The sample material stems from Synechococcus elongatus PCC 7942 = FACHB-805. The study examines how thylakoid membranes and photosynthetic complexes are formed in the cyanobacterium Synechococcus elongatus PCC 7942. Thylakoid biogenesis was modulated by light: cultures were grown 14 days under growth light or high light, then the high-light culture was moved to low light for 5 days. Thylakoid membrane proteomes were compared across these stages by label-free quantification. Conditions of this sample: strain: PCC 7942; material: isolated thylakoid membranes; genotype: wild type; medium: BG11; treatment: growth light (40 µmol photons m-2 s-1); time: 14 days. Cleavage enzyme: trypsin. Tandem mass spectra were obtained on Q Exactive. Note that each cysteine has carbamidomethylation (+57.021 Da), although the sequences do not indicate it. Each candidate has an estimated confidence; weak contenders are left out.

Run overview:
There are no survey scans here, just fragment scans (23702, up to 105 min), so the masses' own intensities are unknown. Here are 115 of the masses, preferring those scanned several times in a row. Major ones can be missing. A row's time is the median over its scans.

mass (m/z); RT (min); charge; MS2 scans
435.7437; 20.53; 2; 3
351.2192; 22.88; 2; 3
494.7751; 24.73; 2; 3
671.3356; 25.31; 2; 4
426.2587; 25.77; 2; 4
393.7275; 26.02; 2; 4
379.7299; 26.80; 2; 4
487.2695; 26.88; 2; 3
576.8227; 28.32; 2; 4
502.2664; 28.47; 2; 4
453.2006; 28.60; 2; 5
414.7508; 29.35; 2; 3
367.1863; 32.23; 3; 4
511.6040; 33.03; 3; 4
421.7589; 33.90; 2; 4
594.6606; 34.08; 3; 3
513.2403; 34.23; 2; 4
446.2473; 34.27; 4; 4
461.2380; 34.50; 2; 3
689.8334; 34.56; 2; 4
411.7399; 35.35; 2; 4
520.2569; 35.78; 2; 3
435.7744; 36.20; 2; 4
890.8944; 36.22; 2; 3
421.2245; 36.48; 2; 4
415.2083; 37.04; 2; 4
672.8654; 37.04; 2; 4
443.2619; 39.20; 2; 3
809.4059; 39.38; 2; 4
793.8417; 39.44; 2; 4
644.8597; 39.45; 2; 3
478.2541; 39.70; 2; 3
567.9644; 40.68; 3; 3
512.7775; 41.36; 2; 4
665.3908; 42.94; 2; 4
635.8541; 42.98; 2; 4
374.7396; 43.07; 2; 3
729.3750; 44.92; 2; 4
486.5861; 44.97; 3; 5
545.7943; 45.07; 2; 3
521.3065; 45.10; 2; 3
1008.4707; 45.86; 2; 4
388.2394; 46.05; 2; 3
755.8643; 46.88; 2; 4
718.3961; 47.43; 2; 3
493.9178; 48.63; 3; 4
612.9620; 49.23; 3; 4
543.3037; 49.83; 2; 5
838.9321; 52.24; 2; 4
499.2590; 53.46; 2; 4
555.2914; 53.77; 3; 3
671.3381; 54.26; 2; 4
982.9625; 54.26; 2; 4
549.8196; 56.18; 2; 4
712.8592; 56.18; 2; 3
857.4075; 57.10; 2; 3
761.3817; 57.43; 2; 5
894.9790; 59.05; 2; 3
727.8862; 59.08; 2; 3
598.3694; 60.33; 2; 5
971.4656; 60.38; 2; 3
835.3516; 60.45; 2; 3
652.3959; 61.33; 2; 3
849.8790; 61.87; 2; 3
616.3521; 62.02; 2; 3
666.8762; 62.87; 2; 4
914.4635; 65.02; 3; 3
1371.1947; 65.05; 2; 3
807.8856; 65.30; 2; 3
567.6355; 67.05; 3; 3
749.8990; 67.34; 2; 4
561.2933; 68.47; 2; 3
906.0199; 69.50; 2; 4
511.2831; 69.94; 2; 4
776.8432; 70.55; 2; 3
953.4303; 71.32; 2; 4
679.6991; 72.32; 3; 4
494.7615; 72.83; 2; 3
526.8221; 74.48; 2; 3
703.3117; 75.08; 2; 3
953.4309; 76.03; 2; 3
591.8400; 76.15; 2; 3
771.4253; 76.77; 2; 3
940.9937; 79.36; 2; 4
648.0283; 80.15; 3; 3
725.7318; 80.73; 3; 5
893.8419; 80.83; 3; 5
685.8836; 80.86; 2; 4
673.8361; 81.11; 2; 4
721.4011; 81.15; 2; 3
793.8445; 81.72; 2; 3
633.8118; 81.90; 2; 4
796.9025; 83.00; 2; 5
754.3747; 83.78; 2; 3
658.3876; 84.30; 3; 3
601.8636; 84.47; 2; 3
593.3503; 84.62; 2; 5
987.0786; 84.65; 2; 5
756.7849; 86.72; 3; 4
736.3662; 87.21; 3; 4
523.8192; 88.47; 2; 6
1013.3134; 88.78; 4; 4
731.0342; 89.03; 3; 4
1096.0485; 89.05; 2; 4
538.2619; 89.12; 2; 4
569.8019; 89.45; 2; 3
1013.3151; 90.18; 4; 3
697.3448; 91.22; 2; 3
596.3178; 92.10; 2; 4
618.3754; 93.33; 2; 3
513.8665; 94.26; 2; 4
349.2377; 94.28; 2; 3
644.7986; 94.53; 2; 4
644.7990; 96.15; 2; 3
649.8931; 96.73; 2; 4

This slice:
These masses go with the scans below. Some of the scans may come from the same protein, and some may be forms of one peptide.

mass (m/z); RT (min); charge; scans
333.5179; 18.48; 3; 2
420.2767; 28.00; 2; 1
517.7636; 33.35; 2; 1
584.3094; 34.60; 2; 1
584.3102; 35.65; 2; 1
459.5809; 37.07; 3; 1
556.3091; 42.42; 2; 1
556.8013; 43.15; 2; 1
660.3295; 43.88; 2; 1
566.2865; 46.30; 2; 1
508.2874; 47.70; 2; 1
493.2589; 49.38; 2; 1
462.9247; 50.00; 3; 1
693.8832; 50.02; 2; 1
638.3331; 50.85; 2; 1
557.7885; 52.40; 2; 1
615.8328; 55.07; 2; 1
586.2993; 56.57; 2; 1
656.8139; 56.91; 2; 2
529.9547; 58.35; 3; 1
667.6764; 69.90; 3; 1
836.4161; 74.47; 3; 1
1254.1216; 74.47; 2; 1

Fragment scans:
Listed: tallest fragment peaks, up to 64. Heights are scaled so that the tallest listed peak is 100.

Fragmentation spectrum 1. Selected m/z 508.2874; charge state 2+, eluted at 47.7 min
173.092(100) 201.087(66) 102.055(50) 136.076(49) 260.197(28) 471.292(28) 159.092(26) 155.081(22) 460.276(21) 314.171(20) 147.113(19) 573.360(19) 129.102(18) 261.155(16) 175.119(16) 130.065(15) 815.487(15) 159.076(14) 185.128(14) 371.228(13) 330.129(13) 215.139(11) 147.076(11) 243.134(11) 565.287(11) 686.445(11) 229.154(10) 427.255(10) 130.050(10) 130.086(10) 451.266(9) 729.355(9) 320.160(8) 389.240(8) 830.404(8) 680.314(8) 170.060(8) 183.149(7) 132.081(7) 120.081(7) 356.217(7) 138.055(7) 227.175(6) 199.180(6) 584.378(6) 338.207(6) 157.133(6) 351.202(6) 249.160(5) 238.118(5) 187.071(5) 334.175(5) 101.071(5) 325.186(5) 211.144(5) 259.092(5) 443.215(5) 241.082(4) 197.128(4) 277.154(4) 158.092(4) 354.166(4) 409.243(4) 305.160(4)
ID: AEELLAELK, secure
Explained peaks: 102.055 (imm(E)); 129.102 (y_1-H2O); 130.086 (y_1-NH3); 147.113 (y_1); 173.092 (a_2); 201.087 (b_2); 260.197 (y_2); 314.171 (internal LAE); 330.129 (b_3); 338.207 (internal ELL-H2O); 356.217 (internal ELL); 371.228 (y_3-H2O); 389.240 (y_3); 427.255 (internal ELLA); 443.215 (b_4); 460.276 (y_4); 573.360 (y_5); 686.445 (y_6); 815.487 (y_7)

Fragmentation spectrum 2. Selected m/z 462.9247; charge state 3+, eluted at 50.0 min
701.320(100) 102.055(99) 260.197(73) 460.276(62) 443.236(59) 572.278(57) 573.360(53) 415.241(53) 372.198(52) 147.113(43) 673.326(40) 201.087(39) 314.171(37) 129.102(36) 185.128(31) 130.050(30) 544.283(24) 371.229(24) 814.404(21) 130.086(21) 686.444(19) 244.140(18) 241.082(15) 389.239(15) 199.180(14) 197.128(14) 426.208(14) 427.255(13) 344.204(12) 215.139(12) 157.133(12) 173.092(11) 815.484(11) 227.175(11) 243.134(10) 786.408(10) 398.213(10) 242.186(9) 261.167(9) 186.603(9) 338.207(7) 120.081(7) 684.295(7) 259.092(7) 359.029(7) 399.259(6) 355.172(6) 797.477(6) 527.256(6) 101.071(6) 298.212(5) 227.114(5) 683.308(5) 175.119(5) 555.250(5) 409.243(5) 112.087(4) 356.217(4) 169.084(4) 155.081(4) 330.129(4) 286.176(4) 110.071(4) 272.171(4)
Compared with scan 1, the neutral mass is about 371.19 Da heavier. The peaks in common include scan 1's y_1, y_2, y_3, y_4, y_5, y_6 and y_7. Shifted by that mass: scan 1's b_2 to 572.278 (b_5 here), b_3 to 701.320 (b_6 here), b_4 to 814.404 (b_7 here).
ID: RSQAEELLAELK, secure
Explained peaks: 101.071 (imm(Q)); 102.055 (imm(E)); 112.087 (imm(R-NH3)); 129.102 (y_1-H2O); 130.086 (y_1-NH3); 147.113 (y_1); 157.133 (internal LA-CO); 173.092 (internal AE-CO); 185.128 (internal LA); 186.603 (b_3^2); 199.180 (internal LL-CO); 201.087 (internal AE); 215.139 (internal EL-CO); 227.114 (b_2-NH3); 227.175 (internal LL); 241.082 (internal EE-H2O); 242.186 (y_2-H2O); 243.134 (internal EL); 244.140 (b_2); 259.092 (internal EE); 260.197 (y_2); 298.212 (internal LLA); 314.171 (internal LAE); 330.129 (internal AEE); 338.207 (internal ELL-H2O); 344.204 (a_3); 355.172 (b_3-NH3); 356.217 (internal ELL); 371.229 (y_3-H2O); 372.198 (b_3); 389.239 (y_3); 415.241 (a_4); 426.208 (b_4-NH3); 427.255 (internal ELLA); 443.236 (b_4); 460.276 (y_4); 544.283 (a_5); 555.250 (b_5-NH3); 572.278 (b_5); 573.360 (y_5); 673.326 (a_6); 683.308 (b_6-H2O); 684.295 (b_6-NH3); 686.444 (y_6); 701.320 (b_6); 786.408 (a_7); 797.477 (y_7-H2O); 814.404 (b_7); 815.484 (y_7)

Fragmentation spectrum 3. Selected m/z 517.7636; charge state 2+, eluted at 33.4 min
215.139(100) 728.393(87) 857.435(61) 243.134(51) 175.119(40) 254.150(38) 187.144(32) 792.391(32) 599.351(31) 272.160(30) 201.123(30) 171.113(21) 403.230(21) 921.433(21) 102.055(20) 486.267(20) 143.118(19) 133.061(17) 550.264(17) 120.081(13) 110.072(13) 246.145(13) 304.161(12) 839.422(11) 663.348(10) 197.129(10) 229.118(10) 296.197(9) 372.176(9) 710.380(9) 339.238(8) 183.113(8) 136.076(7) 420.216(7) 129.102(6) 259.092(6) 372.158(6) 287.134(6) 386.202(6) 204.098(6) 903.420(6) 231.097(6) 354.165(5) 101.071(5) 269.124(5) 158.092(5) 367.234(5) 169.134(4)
ID: IEELM(ox)VER, secure
Explained peaks: 102.055 (imm(E)); 158.092 (y_1-NH3); 175.119 (y_1); 215.139 (a_2); 243.134 (b_2); 287.134 (y_2-NH3); 304.161 (y_2); 354.165 (b_3-H2O); 372.176 (b_3); 386.202 (y_3-NH3); 403.230 (y_3); 486.267 (y_4-CH4SO); 550.264 (y_4); 599.351 (y_5-CH4SO); 663.348 (y_5); 728.393 (y_6-CH4SO); 792.391 (y_6); 857.435 (y_7-CH4SO); 903.420 (y_7-H2O); 921.433 (y_7)

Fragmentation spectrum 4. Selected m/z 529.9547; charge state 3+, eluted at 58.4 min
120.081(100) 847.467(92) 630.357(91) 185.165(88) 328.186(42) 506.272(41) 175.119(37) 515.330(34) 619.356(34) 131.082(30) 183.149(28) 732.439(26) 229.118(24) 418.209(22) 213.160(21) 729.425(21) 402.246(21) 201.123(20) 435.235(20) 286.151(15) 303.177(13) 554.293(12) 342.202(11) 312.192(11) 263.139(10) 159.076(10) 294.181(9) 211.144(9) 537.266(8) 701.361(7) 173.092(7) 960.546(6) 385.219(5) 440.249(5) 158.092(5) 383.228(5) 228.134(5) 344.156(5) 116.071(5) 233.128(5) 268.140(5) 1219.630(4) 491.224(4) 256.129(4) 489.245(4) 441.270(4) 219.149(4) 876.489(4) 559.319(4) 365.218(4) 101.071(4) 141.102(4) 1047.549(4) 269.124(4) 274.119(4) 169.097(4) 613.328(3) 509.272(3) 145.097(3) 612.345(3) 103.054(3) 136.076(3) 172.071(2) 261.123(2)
ID: SAPITAGNFVDLVQR, secure
Explained peaks: 101.071 (imm(Q)); 120.081 (imm(F)); 131.082 (a_2); 158.092 (y_1-NH3); 159.076 (b_2); 175.119 (y_1); 228.134 (a_3); 256.129 (b_3); 286.151 (y_2-NH3); 294.181 (internal PIT-H2O); 303.177 (y_2); 312.192 (internal PIT); 328.186 (internal VDL); 344.156 (internal TAGN); 365.218 (y_6^2); 383.228 (internal APIT); 385.219 (y_3-NH3); 402.246 (y_3); 418.209 (internal GNFV); 440.249 (internal PITAG); 515.330 (y_4); 554.293 (internal PITAGN); 612.345 (y_5-H2O); 613.328 (y_5-NH3); 630.357 (y_5); 729.425 (y_6); 876.489 (y_7); 1047.549 (y_9)

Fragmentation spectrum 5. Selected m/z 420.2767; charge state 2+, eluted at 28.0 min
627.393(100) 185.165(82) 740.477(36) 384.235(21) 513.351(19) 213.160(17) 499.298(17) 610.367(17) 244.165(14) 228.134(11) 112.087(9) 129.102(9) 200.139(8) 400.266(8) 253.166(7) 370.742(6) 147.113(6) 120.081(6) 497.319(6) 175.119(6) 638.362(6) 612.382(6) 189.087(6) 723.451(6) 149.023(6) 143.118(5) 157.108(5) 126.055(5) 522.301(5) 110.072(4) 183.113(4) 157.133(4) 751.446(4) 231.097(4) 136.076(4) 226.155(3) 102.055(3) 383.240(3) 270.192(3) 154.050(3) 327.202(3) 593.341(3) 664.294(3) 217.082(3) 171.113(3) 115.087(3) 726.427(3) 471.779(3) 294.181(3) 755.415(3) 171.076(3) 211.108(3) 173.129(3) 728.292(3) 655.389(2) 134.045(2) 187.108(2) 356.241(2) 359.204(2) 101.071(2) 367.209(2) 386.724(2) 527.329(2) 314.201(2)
ID: VLNLRPK, secure
Explained peaks: 112.087 (imm(R-NH3)); 129.102 (y_1-H2O); 147.113 (y_1); 185.165 (a_2); 200.139 (internal LN-CO); 213.160 (b_2); 226.155 (y_2-H2O); 228.134 (internal LN); 244.165 (y_2); 270.192 (internal LR); 314.201 (y_5^2); 327.202 (b_3); 370.742 (y_6^2); 383.240 (y_3-NH3); 384.235 (internal NLR); 400.266 (y_3); 497.319 (internal LNLR); 513.351 (y_4); 610.367 (y_5-NH3); 627.393 (y_5); 723.451 (y_6-NH3); 740.477 (y_6)

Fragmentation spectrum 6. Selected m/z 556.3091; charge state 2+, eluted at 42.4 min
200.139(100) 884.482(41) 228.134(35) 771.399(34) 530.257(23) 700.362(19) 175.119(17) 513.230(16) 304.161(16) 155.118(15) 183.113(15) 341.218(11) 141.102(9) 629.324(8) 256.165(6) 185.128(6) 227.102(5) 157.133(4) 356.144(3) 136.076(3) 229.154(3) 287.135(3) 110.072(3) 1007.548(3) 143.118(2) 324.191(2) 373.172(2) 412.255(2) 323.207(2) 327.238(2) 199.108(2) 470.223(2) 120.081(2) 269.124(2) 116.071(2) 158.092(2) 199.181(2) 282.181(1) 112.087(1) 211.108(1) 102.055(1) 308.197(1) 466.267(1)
ID: NILAAVPEER, secure
Explained peaks: 102.055 (imm(E)); 112.087 (imm(R-NH3)); 157.133 (internal LA-CO); 158.092 (y_1-NH3); 175.119 (y_1); 185.128 (internal LA); 199.108 (internal PE-CO); 200.139 (a_2); 211.108 (b_2-NH3); 227.102 (internal PE); 228.134 (b_2); 256.165 (internal LAA); 287.135 (y_2-NH3); 304.161 (y_2); 323.207 (b_3-H2O); 324.191 (b_3-NH3); 341.218 (b_3); 356.144 (internal PEE); 412.255 (b_4); 466.267 (b_5-NH3); 513.230 (y_4-NH3); 530.257 (y_4); 629.324 (y_5); 700.362 (y_6); 771.399 (y_7); 884.482 (y_8)

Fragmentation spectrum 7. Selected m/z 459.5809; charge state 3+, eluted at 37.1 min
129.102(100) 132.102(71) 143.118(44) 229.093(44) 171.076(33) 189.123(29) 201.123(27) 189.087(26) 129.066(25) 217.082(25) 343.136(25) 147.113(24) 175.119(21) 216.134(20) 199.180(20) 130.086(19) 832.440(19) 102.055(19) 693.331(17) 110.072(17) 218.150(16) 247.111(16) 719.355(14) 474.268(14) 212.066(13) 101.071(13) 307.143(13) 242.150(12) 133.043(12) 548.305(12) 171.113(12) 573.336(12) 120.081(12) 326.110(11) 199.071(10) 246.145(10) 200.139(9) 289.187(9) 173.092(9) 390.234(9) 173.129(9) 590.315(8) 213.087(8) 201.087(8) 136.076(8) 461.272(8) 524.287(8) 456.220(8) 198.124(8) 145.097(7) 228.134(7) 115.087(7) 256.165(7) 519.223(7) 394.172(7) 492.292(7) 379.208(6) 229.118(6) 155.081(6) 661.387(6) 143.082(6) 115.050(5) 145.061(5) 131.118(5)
ID: TDLSKLEEATAAK, secure
Explained peaks: 102.055 (imm(E)); 129.102 (y_1-H2O); 130.086 (y_1-NH3); 145.097 (y_3^2); 147.113 (y_1); 189.087 (a_2); 199.071 (b_2-H2O); 200.139 (y_2-H2O); 201.123 (y_2-NH3); 217.082 (b_2); 218.150 (y_2); 289.187 (y_3); 390.234 (y_4); 461.272 (y_5); 524.287 (y_10^2); 590.315 (y_6); 719.355 (y_7); 832.440 (y_8)

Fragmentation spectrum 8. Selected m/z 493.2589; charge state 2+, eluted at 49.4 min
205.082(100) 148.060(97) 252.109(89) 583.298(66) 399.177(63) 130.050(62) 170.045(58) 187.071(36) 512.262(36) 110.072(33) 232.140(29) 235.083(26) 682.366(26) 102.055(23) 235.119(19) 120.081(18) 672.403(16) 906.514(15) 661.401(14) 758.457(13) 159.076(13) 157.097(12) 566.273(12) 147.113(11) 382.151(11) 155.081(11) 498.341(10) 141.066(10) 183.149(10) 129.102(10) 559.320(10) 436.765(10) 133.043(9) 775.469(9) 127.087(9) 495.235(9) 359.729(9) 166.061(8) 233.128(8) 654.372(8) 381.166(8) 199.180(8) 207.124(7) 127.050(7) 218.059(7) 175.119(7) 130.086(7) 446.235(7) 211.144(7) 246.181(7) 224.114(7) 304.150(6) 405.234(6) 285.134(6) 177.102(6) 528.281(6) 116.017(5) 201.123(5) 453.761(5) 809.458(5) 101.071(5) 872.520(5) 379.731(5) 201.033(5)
ID: NHFLAVVGE, secure
Explained peaks: 102.055 (imm(E)); 110.072 (imm(H)); 120.081 (imm(F)); 129.102 (internal VG-CO); 130.050 (y_1-H2O); 148.060 (y_1); 157.097 (internal VG); 187.071 (y_2-H2O); 205.082 (y_2); 224.114 (a_2); 235.083 (b_2-NH3); 252.109 (b_2); 285.134 (internal HF); 304.150 (y_3); 381.166 (b_3-H2O); 382.151 (b_3-NH3); 399.177 (b_3); 495.235 (b_4-NH3); 512.262 (b_4); 566.273 (b_5-NH3); 583.298 (b_5); 654.372 (a_6); 682.366 (b_6)

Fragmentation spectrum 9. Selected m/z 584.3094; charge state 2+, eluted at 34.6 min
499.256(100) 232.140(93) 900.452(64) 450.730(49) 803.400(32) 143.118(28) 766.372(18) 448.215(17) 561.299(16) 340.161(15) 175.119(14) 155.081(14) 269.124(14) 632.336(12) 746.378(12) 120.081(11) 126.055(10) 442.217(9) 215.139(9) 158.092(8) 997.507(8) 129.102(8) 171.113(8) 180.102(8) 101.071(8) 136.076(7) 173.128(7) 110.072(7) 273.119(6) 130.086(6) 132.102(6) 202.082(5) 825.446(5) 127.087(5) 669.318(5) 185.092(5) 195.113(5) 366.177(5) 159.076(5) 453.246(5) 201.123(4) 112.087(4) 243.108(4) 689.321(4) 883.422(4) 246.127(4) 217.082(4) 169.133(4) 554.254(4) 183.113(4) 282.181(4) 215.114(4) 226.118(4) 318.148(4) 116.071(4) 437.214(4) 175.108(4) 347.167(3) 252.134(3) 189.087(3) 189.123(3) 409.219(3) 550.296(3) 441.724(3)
ID: GLPPGNAITDGR, secure
Explained peaks: 112.087 (imm(R-NH3)); 127.087 (internal PG-CO); 143.118 (a_2); 155.081 (internal PG); 158.092 (y_1-NH3); 171.113 (b_2); 175.119 (y_1); 189.087 (internal TD-CO); 195.113 (internal PP); 215.114 (y_2-NH3); 215.139 (internal IT); 217.082 (internal TD); 232.140 (y_2); 243.108 (internal GNA); 252.134 (internal PPG); 269.124 (internal PGN); 340.161 (internal PGNA); 347.167 (y_3); 366.177 (internal PPGN); 437.214 (internal PPGNA); 441.724 (y_9-H2O^2); 442.217 (y_9-NH3^2); 448.215 (y_4); 450.730 (y_9^2); 453.246 (internal PGNAI); 499.256 (y_10^2); 550.296 (internal PPGNAI); 561.299 (y_5); 632.336 (y_6); 746.378 (y_7); 803.400 (y_8); 883.422 (y_9-NH3); 900.452 (y_9); 997.507 (y_10)

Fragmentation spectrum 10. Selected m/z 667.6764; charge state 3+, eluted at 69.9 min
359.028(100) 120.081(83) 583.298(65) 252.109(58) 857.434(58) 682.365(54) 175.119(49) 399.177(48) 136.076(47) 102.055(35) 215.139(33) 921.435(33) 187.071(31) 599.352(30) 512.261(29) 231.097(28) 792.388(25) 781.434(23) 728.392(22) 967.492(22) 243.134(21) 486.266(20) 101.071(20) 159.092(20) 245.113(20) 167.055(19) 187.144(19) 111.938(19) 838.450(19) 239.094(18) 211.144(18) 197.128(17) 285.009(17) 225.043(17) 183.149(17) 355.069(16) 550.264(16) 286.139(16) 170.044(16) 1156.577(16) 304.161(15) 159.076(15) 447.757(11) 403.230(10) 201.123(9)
Relative to scan 3, this peptide measures about 966.49 Da heavier. The peaks in common include scan 3's y_1, y_2, y_3, y_4, y_6 and y_7.
ID: NHFLAVVGEIEELM(ox)VER, secure
Explained peaks: 102.055 (imm(E)); 120.081 (imm(F)); 159.076 (internal GE-CO); 175.119 (y_1); 187.071 (internal GE); 215.139 (internal EI-CO); 243.134 (internal EI); 252.109 (b_2); 286.139 (internal VGE); 304.161 (y_2); 399.177 (b_3); 403.230 (y_3); 486.266 (y_4-CH4SO); 512.261 (b_4); 550.264 (y_4); 583.298 (b_5); 599.352 (y_5-CH4SO); 682.365 (b_6); 728.392 (y_6-CH4SO); 781.434 (b_7); 792.388 (y_6); 838.450 (b_8); 857.434 (y_7-CH4SO); 921.435 (y_7); 967.492 (b_9); 1156.577 (y_10-CH4SO)

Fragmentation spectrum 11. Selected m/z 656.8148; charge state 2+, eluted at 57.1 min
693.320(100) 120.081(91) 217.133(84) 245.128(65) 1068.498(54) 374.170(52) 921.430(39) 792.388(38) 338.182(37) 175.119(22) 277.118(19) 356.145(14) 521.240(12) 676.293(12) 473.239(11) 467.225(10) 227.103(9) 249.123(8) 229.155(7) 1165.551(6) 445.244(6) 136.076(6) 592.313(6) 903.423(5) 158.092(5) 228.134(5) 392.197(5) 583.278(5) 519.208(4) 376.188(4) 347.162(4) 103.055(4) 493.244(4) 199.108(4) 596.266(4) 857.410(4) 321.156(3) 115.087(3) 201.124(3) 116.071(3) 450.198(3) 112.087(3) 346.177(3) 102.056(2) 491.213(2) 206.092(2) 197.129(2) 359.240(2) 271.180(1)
ID: FPFEVPEEYR, secure
Explained peaks: 102.056 (imm(E)); 112.087 (imm(R-NH3)); 120.081 (imm(F)); 136.076 (imm(Y)); 158.092 (y_1-NH3); 175.119 (y_1); 197.129 (internal VP); 199.108 (internal PE-CO); 217.133 (a_2); 227.103 (internal PE); 245.128 (b_2); 249.123 (internal FE-CO); 277.118 (internal FE); 321.156 (y_2-NH3); 338.182 (y_2); 347.162 (y_5^2); 356.145 (internal PEE); 374.170 (internal PFE); 376.188 (internal FEV); 392.197 (b_3); 450.198 (y_3-NH3); 467.225 (y_3); 473.239 (internal PFEV); 493.244 (a_4); 519.208 (internal PEEY); 521.240 (b_4); 583.278 (y_9^2); 596.266 (y_4); 676.293 (y_5-NH3); 693.320 (y_5); 792.388 (y_6); 903.423 (y_7-H2O); 921.430 (y_7); 1068.498 (y_8); 1165.551 (y_9)

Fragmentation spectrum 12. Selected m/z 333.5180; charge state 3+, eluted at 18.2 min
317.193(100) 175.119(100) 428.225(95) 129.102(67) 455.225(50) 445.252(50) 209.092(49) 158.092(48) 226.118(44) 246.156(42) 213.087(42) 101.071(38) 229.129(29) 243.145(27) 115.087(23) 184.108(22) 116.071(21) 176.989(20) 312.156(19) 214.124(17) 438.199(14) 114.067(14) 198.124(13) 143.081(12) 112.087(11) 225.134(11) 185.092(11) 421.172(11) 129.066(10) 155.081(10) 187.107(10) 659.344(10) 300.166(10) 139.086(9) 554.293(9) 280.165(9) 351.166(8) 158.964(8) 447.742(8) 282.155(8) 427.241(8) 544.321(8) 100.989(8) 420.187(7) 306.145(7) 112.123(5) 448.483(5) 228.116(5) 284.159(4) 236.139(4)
ID: NKPDVQAAR, secure
Explained peaks: 101.071 (imm(Q)); 112.087 (imm(R-NH3)); 115.087 (internal AA-CO); 143.081 (internal AA); 158.092 (y_1-NH3); 175.119 (y_1); 185.092 (internal PD-CO); 213.087 (internal PD); 225.134 (b_2-H2O); 226.118 (b_2-NH3); 228.116 (b_4^2); 229.129 (y_2-NH3); 243.145 (b_2); 246.156 (y_2); 300.166 (y_3-NH3); 312.156 (internal PDV); 317.193 (y_3); 427.241 (y_4-H2O); 428.225 (y_4-NH3); 438.199 (b_4-NH3); 445.252 (y_4); 455.225 (b_4); 544.321 (y_5); 554.293 (b_5); 659.344 (y_6)

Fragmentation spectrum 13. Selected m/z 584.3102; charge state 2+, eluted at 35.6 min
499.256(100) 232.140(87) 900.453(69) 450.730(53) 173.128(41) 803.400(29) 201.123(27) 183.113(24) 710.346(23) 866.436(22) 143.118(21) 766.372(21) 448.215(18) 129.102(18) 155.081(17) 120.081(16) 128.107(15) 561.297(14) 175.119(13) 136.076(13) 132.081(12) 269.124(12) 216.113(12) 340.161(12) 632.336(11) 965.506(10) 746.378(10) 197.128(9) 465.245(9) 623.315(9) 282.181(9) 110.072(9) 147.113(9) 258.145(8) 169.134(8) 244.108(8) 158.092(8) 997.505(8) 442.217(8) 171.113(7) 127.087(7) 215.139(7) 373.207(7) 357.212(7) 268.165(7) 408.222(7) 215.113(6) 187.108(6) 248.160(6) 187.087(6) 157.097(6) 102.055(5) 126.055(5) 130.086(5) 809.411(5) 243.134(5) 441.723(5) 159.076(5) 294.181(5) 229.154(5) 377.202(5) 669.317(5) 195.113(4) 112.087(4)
The same precursor as scan 9. Recurring here: that scan's y_5, y_6, y_7, y_8, y_9, y_9^2, y_10 and y_10^2.
ID: GLPPGNAITDGR, secure
Explained peaks: 112.087 (imm(R-NH3)); 127.087 (internal PG-CO); 143.118 (a_2); 155.081 (internal PG); 158.092 (y_1-NH3); 171.113 (b_2); 175.119 (y_1); 195.113 (internal PP); 197.128 (internal IT-H2O); 215.113 (y_2-NH3); 215.139 (internal IT); 232.140 (y_2); 268.165 (b_3); 269.124 (internal PGN); 340.161 (internal PGNA); 441.723 (y_9-H2O^2); 442.217 (y_9-NH3^2); 448.215 (y_4); 450.730 (y_9^2); 499.256 (y_10^2); 561.297 (y_5); 632.336 (y_6); 746.378 (y_7); 803.400 (y_8); 900.453 (y_9); 997.505 (y_10)

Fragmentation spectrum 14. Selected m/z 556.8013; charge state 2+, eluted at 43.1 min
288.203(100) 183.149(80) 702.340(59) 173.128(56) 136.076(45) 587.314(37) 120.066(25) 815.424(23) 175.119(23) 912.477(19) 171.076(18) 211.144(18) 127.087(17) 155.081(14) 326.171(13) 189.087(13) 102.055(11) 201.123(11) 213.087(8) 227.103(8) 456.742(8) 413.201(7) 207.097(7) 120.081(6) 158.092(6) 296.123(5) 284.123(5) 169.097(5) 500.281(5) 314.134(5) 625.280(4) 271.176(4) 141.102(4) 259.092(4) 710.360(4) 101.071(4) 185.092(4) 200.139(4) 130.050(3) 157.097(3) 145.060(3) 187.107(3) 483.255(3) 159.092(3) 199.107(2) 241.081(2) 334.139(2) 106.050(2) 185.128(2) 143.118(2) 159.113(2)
ID: SLPIDSPDIR, secure
Explained peaks: 157.097 (internal SP-CO); 158.092 (y_1-NH3); 173.128 (a_2); 175.119 (y_1); 183.149 (internal LP-CO); 185.092 (internal SP); 201.123 (b_2); 211.144 (internal LP); 213.087 (internal PD); 271.176 (y_2-NH3); 288.203 (y_2); 326.171 (internal PID); 413.201 (internal PIDS); 456.742 (y_8^2); 483.255 (y_4-NH3); 500.281 (y_4); 587.314 (y_5); 625.280 (internal PIDSPD); 702.340 (y_6); 815.424 (y_7); 912.477 (y_8)

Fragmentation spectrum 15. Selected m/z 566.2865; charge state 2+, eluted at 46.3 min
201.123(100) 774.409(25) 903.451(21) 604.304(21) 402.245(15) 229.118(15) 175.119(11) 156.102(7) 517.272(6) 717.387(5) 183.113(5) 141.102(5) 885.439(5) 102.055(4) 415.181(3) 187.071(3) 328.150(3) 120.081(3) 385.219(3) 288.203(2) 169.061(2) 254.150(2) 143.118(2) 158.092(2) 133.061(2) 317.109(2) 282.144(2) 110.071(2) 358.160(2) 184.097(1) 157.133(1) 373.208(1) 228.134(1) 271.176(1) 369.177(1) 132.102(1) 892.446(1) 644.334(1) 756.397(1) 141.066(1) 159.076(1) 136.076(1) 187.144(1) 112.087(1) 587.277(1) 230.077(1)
ID: DIEGLSDNLR, secure
Explained peaks: 102.055 (imm(E)); 112.087 (imm(R-NH3)); 158.092 (y_1-NH3); 159.076 (internal EG-CO); 169.061 (internal EG-H2O); 175.119 (y_1); 187.071 (internal EG); 201.123 (a_2); 228.134 (internal NL); 229.118 (b_2); 230.077 (internal DN); 271.176 (y_2-NH3); 288.203 (y_2); 317.109 (internal SDN); 358.160 (b_3); 385.219 (y_3-NH3); 402.245 (y_3); 415.181 (b_4); 517.272 (y_4); 587.277 (y_5-NH3); 604.304 (y_5); 717.387 (y_6); 756.397 (y_7-H2O); 774.409 (y_7); 885.439 (y_8-H2O); 903.451 (y_8)

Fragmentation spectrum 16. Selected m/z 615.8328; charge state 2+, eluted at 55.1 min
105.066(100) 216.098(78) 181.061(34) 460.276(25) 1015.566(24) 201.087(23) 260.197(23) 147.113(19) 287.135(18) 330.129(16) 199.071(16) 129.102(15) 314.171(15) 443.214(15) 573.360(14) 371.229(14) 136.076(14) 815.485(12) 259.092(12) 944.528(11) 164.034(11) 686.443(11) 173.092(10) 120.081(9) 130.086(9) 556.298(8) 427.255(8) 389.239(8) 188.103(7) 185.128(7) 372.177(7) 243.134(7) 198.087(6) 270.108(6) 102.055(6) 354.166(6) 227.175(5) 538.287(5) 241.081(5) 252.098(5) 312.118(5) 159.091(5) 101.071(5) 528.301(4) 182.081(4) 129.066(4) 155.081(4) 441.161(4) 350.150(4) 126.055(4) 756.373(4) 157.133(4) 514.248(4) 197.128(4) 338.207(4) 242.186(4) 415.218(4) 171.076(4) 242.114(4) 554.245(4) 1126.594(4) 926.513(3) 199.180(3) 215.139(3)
Relative to scan 2, the neutral mass is about 156.10 Da lighter. Shared peaks include scan 2's y_1, y_2, y_3, y_4, y_5, y_6 and y_7. Shifted by that mass: that scan's b_3 to 216.098 (b_2 here), b_4 to 287.135 (b_3 here).
ID: SQAEELLAELK, secure
Explained peaks: 101.071 (imm(Q)); 102.055 (imm(E)); 129.102 (y_1-H2O); 130.086 (y_1-NH3); 147.113 (y_1); 157.133 (internal LA-CO); 173.092 (internal AE-CO); 185.128 (internal LA); 188.103 (a_2); 198.087 (b_2-H2O); 199.071 (b_2-NH3); 199.180 (internal LL-CO); 201.087 (internal AE); 215.139 (internal EL-CO); 216.098 (b_2); 227.175 (internal LL); 241.081 (internal EE-H2O); 242.186 (y_2-H2O); 243.134 (internal EL); 259.092 (internal EE); 260.197 (y_2); 270.108 (b_3-NH3); 287.135 (b_3); 312.118 (internal AEE-H2O); 314.171 (internal LAE); 330.129 (internal AEE); 354.166 (internal EEL-H2O); 371.229 (y_3-H2O); 372.177 (internal EEL); 389.239 (y_3); 427.255 (internal ELLA); 443.214 (internal AEEL); 460.276 (y_4); 573.360 (y_5); 686.443 (y_6); 815.485 (y_7); 926.513 (y_8-H2O); 944.528 (y_8); 1015.566 (y_9); 1126.594 (y_10-NH3)

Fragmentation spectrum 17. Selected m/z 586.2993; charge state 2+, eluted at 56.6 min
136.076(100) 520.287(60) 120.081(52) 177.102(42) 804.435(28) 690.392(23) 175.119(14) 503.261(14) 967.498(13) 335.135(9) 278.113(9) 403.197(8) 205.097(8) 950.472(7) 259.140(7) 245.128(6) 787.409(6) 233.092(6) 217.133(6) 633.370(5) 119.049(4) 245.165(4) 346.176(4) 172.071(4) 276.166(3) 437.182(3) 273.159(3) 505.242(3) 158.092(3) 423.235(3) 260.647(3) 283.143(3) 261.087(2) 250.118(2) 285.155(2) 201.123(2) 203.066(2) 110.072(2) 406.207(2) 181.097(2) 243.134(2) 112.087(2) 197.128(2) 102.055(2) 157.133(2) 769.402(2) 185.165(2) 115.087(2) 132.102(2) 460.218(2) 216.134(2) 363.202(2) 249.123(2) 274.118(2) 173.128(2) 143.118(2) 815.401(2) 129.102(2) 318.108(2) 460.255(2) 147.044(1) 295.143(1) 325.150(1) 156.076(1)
ID: GFYNGLPFTR, secure
Explained peaks: 112.087 (imm(R-NH3)); 120.081 (imm(F)); 136.076 (imm(Y)); 158.092 (y_1-NH3); 172.071 (internal NG); 175.119 (y_1); 177.102 (a_2); 205.097 (b_2); 217.133 (internal PF-CO); 245.128 (internal PF); 249.123 (internal FT); 250.118 (internal YN-CO); 259.140 (y_2-NH3); 276.166 (y_2); 278.113 (internal YN); 285.155 (internal NGL); 335.135 (internal YNG); 346.176 (internal PFT); 406.207 (y_3-NH3); 423.235 (y_3); 503.261 (y_4-NH3); 520.287 (y_4); 633.370 (y_5); 690.392 (y_6); 787.409 (y_7-NH3); 804.435 (y_7); 950.472 (y_8-NH3); 967.498 (y_8)

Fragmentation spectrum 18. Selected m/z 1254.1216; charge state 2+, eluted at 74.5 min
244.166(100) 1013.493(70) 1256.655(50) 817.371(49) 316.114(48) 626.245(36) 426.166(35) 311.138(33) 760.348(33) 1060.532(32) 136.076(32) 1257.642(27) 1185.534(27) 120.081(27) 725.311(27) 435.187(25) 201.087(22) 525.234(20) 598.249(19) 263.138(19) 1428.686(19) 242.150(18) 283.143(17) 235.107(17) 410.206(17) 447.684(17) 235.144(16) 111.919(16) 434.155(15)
ID: AEDFYVLQIGDPVGPETGFIDPK, probable
Explained peaks: 120.081 (imm(F)); 136.076 (imm(Y)); 201.087 (b_2); 235.144 (internal YV-CO); 242.150 (internal LQ); 244.166 (y_2); 263.138 (internal YV); 283.143 (internal FY-CO); 311.138 (internal FY); 316.114 (b_3); 410.206 (internal FYV); 426.166 (internal DFY); 435.187 (internal ETGF); 525.234 (internal DFYV); 598.249 (a_5); 626.245 (b_5); 725.311 (b_6); 1060.532 (y_10); 1256.655 (y_12)

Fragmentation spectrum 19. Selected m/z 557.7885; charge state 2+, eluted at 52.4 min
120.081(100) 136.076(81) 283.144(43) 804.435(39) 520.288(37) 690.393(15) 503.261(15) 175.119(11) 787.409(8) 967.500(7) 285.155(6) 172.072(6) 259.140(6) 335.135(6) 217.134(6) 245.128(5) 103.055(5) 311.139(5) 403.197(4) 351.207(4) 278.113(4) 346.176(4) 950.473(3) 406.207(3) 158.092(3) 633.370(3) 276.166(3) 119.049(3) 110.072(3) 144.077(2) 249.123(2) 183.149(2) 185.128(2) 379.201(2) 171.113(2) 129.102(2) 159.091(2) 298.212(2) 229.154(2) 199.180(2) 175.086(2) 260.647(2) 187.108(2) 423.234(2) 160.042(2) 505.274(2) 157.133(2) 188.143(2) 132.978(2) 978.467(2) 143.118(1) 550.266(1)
Compared with scan 17, this peptide measures about 57.02 Da lighter. Recurring here: that scan's y_1, y_2, y_3, y_4, y_5, y_6, y_7 and y_8.
ID: FYNGLPFTR, secure
Explained peaks: 120.081 (imm(F)); 136.076 (imm(Y)); 143.118 (internal GL-CO); 144.077 (internal NG-CO); 158.092 (y_1-NH3); 171.113 (internal GL); 172.072 (internal NG); 175.119 (y_1); 217.134 (internal PF-CO); 245.128 (internal PF); 249.123 (internal FT); 259.140 (y_2-NH3); 260.647 (y_4^2); 276.166 (y_2); 278.113 (internal YN); 283.144 (a_2); 285.155 (internal NGL); 311.139 (b_2); 335.135 (internal YNG); 346.176 (internal PFT); 406.207 (y_3-NH3); 423.234 (y_3); 503.261 (y_4-NH3); 520.288 (y_4); 633.370 (y_5); 690.393 (y_6); 787.409 (y_7-NH3); 804.435 (y_7); 950.473 (y_8-NH3); 967.500 (y_8)

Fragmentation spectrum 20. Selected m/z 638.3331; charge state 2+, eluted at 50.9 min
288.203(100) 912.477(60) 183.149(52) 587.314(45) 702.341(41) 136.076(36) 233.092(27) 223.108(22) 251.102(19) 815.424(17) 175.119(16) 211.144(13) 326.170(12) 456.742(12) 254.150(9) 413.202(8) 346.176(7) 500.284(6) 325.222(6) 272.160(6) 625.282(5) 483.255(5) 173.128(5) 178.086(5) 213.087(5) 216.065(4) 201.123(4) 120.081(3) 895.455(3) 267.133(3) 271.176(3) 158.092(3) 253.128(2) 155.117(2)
Relative to scan 14, the neutral mass is about 163.06 Da heavier. Shared peaks include that scan's y_1, y_2, y_4, y_5, y_6, y_7, y_8 and y_8^2.
ID: YSLPIDSPDIR, secure
Explained peaks: 136.076 (imm(Y)); 158.092 (y_1-NH3); 173.128 (internal SL-CO); 175.119 (y_1); 183.149 (internal LP-CO); 201.123 (internal SL); 211.144 (internal LP); 213.087 (internal PD); 223.108 (a_2); 233.092 (b_2-H2O); 251.102 (b_2); 271.176 (y_2-NH3); 288.203 (y_2); 326.170 (internal PID); 346.176 (b_3-H2O); 413.202 (internal PIDS); 456.742 (y_8^2); 483.255 (y_4-NH3); 500.284 (y_4); 587.314 (y_5); 625.282 (internal PIDSPD); 702.341 (y_6); 815.424 (y_7); 895.455 (y_8-NH3); 912.477 (y_8)

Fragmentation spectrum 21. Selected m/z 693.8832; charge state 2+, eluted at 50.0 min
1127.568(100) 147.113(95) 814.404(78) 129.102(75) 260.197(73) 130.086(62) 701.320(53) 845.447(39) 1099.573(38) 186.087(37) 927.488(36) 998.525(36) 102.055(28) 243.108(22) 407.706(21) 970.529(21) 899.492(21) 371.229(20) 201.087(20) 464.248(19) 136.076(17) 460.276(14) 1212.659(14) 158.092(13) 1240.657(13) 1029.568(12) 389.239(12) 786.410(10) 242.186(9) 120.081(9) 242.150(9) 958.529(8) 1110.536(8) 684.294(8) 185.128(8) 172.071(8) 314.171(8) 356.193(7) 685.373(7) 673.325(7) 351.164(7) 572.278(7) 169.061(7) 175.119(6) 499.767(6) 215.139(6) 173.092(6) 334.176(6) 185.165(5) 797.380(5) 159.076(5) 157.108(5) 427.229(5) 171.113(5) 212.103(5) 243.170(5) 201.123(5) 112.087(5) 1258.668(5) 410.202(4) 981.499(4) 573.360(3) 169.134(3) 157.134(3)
Same neutral mass as scan 2, in a different charge state and at about the same time. Shared peaks include scan 2's b_5, b_6, b_7, y_1, y_2, y_3, y_4 and y_5.
ID: RSQAEELLAELK, secure
Explained peaks: 102.055 (imm(E)); 112.087 (imm(R-NH3)); 129.102 (y_1-H2O); 130.086 (y_1-NH3); 147.113 (y_1); 157.134 (internal LA-CO); 173.092 (internal AE-CO); 185.128 (internal LA); 201.087 (internal AE); 242.186 (y_2-H2O); 243.170 (y_2-NH3); 260.197 (y_2); 314.171 (internal LAE); 351.164 (b_6^2); 371.229 (y_3-H2O); 389.239 (y_3); 407.706 (b_7^2); 460.276 (y_4); 464.248 (b_8^2); 499.767 (b_9^2); 572.278 (b_5); 573.360 (y_5); 673.325 (a_6); 684.294 (b_6-NH3); 685.373 (p-NH3^2); 701.320 (b_6); 786.410 (a_7); 797.380 (b_7-NH3); 814.404 (b_7); 899.492 (a_8); 927.488 (b_8); 970.529 (a_9); 981.499 (b_9-NH3); 998.525 (b_9); 1099.573 (a_10); 1110.536 (b_10-NH3); 1127.568 (b_10); 1212.659 (a_11); 1240.657 (b_11)

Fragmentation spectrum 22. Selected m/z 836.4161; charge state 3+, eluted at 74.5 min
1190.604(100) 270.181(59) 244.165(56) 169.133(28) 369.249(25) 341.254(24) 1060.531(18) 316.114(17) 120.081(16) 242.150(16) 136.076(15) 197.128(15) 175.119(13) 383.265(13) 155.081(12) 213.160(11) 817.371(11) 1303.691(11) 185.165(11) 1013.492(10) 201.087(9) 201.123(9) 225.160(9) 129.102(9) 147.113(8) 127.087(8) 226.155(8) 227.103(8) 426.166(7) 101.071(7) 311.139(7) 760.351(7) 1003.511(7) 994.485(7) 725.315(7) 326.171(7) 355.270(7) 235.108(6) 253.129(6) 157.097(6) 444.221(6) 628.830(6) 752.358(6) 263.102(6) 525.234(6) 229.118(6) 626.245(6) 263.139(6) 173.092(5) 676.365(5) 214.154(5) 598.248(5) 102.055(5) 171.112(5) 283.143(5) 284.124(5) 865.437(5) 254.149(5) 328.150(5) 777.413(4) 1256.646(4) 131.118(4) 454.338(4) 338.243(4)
The same neutral mass as scan 18, at another charge and at about the same time. The peaks in common include that scan's b_2, b_3, b_5, b_6, y_2, y_10 and y_12.
ID: AEDFYVLQIGDPVGPETGFIDPK, secure
Explained peaks: 101.071 (imm(Q)); 102.055 (imm(E)); 120.081 (imm(F)); 129.102 (y_1-H2O); 136.076 (imm(Y)); 147.113 (y_1); 173.092 (a_2); 201.087 (b_2); 226.155 (y_2-H2O); 244.165 (y_2); 254.149 (internal PVG); 284.124 (internal GPE); 316.114 (b_3); 326.171 (internal IDP); 328.150 (internal PET); 426.166 (internal DFY); 525.234 (internal DFYV); 598.248 (a_5); 626.245 (b_5); 628.830 (y_12^2); 676.365 (y_6); 725.315 (b_6); 777.413 (y_7); 1003.511 (y_9); 1060.531 (y_10); 1256.646 (y_12)
Likely interfering peptide: VGLVIPVEISVFEDR [z=2] - 157.097 (b_2); 175.119 (y_1); 270.181 (b_3); 369.249 (b_4); 752.358 (y_6); 865.437 (y_7); 994.485 (y_8); 1190.604 (y_10); 1303.691 (y_11)

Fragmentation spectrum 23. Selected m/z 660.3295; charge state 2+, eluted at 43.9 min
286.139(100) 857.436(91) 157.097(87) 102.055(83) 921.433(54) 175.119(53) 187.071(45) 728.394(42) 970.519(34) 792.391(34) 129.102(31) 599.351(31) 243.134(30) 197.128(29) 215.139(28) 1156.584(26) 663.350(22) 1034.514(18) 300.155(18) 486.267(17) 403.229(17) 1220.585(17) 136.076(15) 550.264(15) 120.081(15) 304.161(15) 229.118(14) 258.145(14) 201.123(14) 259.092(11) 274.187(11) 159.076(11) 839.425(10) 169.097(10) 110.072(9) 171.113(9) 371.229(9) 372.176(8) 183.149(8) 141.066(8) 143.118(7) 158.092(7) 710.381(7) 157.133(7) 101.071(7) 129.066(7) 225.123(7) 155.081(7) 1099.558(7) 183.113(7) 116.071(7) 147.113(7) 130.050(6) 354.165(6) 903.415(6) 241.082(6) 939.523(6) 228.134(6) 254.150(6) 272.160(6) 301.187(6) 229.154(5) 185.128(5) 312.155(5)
Compared with scan 3, the neutral mass is about 285.13 Da heavier. Recurring here: that scan's y_1, y_2, y_3, y_4, y_5, y_6 and y_7.
ID: VGEIEELM(ox)VER, secure
Explained peaks: 102.055 (imm(E)); 129.102 (a_2); 157.097 (b_2); 158.092 (y_1-NH3); 175.119 (y_1); 258.145 (a_3); 286.139 (b_3); 300.155 (internal GEI); 304.161 (y_2); 354.165 (internal EIE-H2O); 372.176 (internal EIE); 403.229 (y_3); 486.267 (y_4-CH4SO); 550.264 (y_4); 599.351 (y_5-CH4SO); 663.350 (y_5); 728.394 (y_6-CH4SO); 792.391 (y_6); 857.436 (y_7-CH4SO); 903.415 (y_7-H2O); 921.433 (y_7); 970.519 (y_8-CH4SO); 1034.514 (y_8); 1099.558 (y_9-CH4SO); 1156.584 (y_10-CH4SO); 1220.585 (y_10)

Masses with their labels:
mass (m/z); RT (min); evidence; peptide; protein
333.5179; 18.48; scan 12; NKPDVQAAR; peptidylprolyl isomerase (Q54759)
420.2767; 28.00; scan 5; VLNLRPK; peptidylprolyl isomerase (Q54759)
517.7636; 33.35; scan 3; IEELM(ox)VER; peptidylprolyl isomerase (Q54759)
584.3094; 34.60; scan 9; GLPPGNAITDGR; peptidylprolyl isomerase (Q54759)
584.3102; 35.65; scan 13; GLPPGNAITDGR; peptidylprolyl isomerase (Q54759)
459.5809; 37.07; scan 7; TDLSKLEEATAAK; peptidylprolyl isomerase (Q54759)
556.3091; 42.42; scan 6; NILAAVPEER; peptidylprolyl isomerase (Q54759)
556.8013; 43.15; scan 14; SLPIDSPDIR; peptidylprolyl isomerase (Q54759)
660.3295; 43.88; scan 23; VGEIEELM(ox)VER; peptidylprolyl isomerase (Q54759)
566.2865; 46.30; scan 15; DIEGLSDNLR; peptidylprolyl isomerase (Q54759)
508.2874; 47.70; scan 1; AEELLAELK; peptidylprolyl isomerase (Q54759)
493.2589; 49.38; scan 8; NHFLAVVGE; peptidylprolyl isomerase (Q54759)
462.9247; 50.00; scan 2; RSQAEELLAELK; peptidylprolyl isomerase (Q54759)
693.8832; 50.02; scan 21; RSQAEELLAELK; peptidylprolyl isomerase (Q54759)
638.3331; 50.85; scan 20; YSLPIDSPDIR; peptidylprolyl isomerase (Q54759)
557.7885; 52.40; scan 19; FYNGLPFTR; peptidylprolyl isomerase (Q54759)
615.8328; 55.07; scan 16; SQAEELLAELK; peptidylprolyl isomerase (Q54759)
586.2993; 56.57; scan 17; GFYNGLPFTR; peptidylprolyl isomerase (Q54759)
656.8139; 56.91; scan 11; FPFEVPEEYR; peptidylprolyl isomerase (Q54759)
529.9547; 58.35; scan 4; SAPITAGNFVDLVQR; peptidylprolyl isomerase (Q54759)
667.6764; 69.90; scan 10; NHFLAVVGEIEELM(ox)VER; peptidylprolyl isomerase (Q54759)
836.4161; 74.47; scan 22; AEDFYVLQIGDPVGPETGFIDPK; peptidylprolyl isomerase (Q54759)
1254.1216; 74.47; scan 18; AEDFYVLQIGDPVGPETGFIDPK; peptidylprolyl isomerase (Q54759)

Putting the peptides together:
- Scans 1, 2, 3, 4, 5, 6, 7, 8, 9, 10, 11, 12, 13, 14, 15, 16, 17, 18, 19, 20, 21, 22 and 23: 20 peptides of peptidylprolyl isomerase (Q54759). These scans cover residues 47-58, 63-73, 78-87, 104-181 and 209-256 of its 376 residues.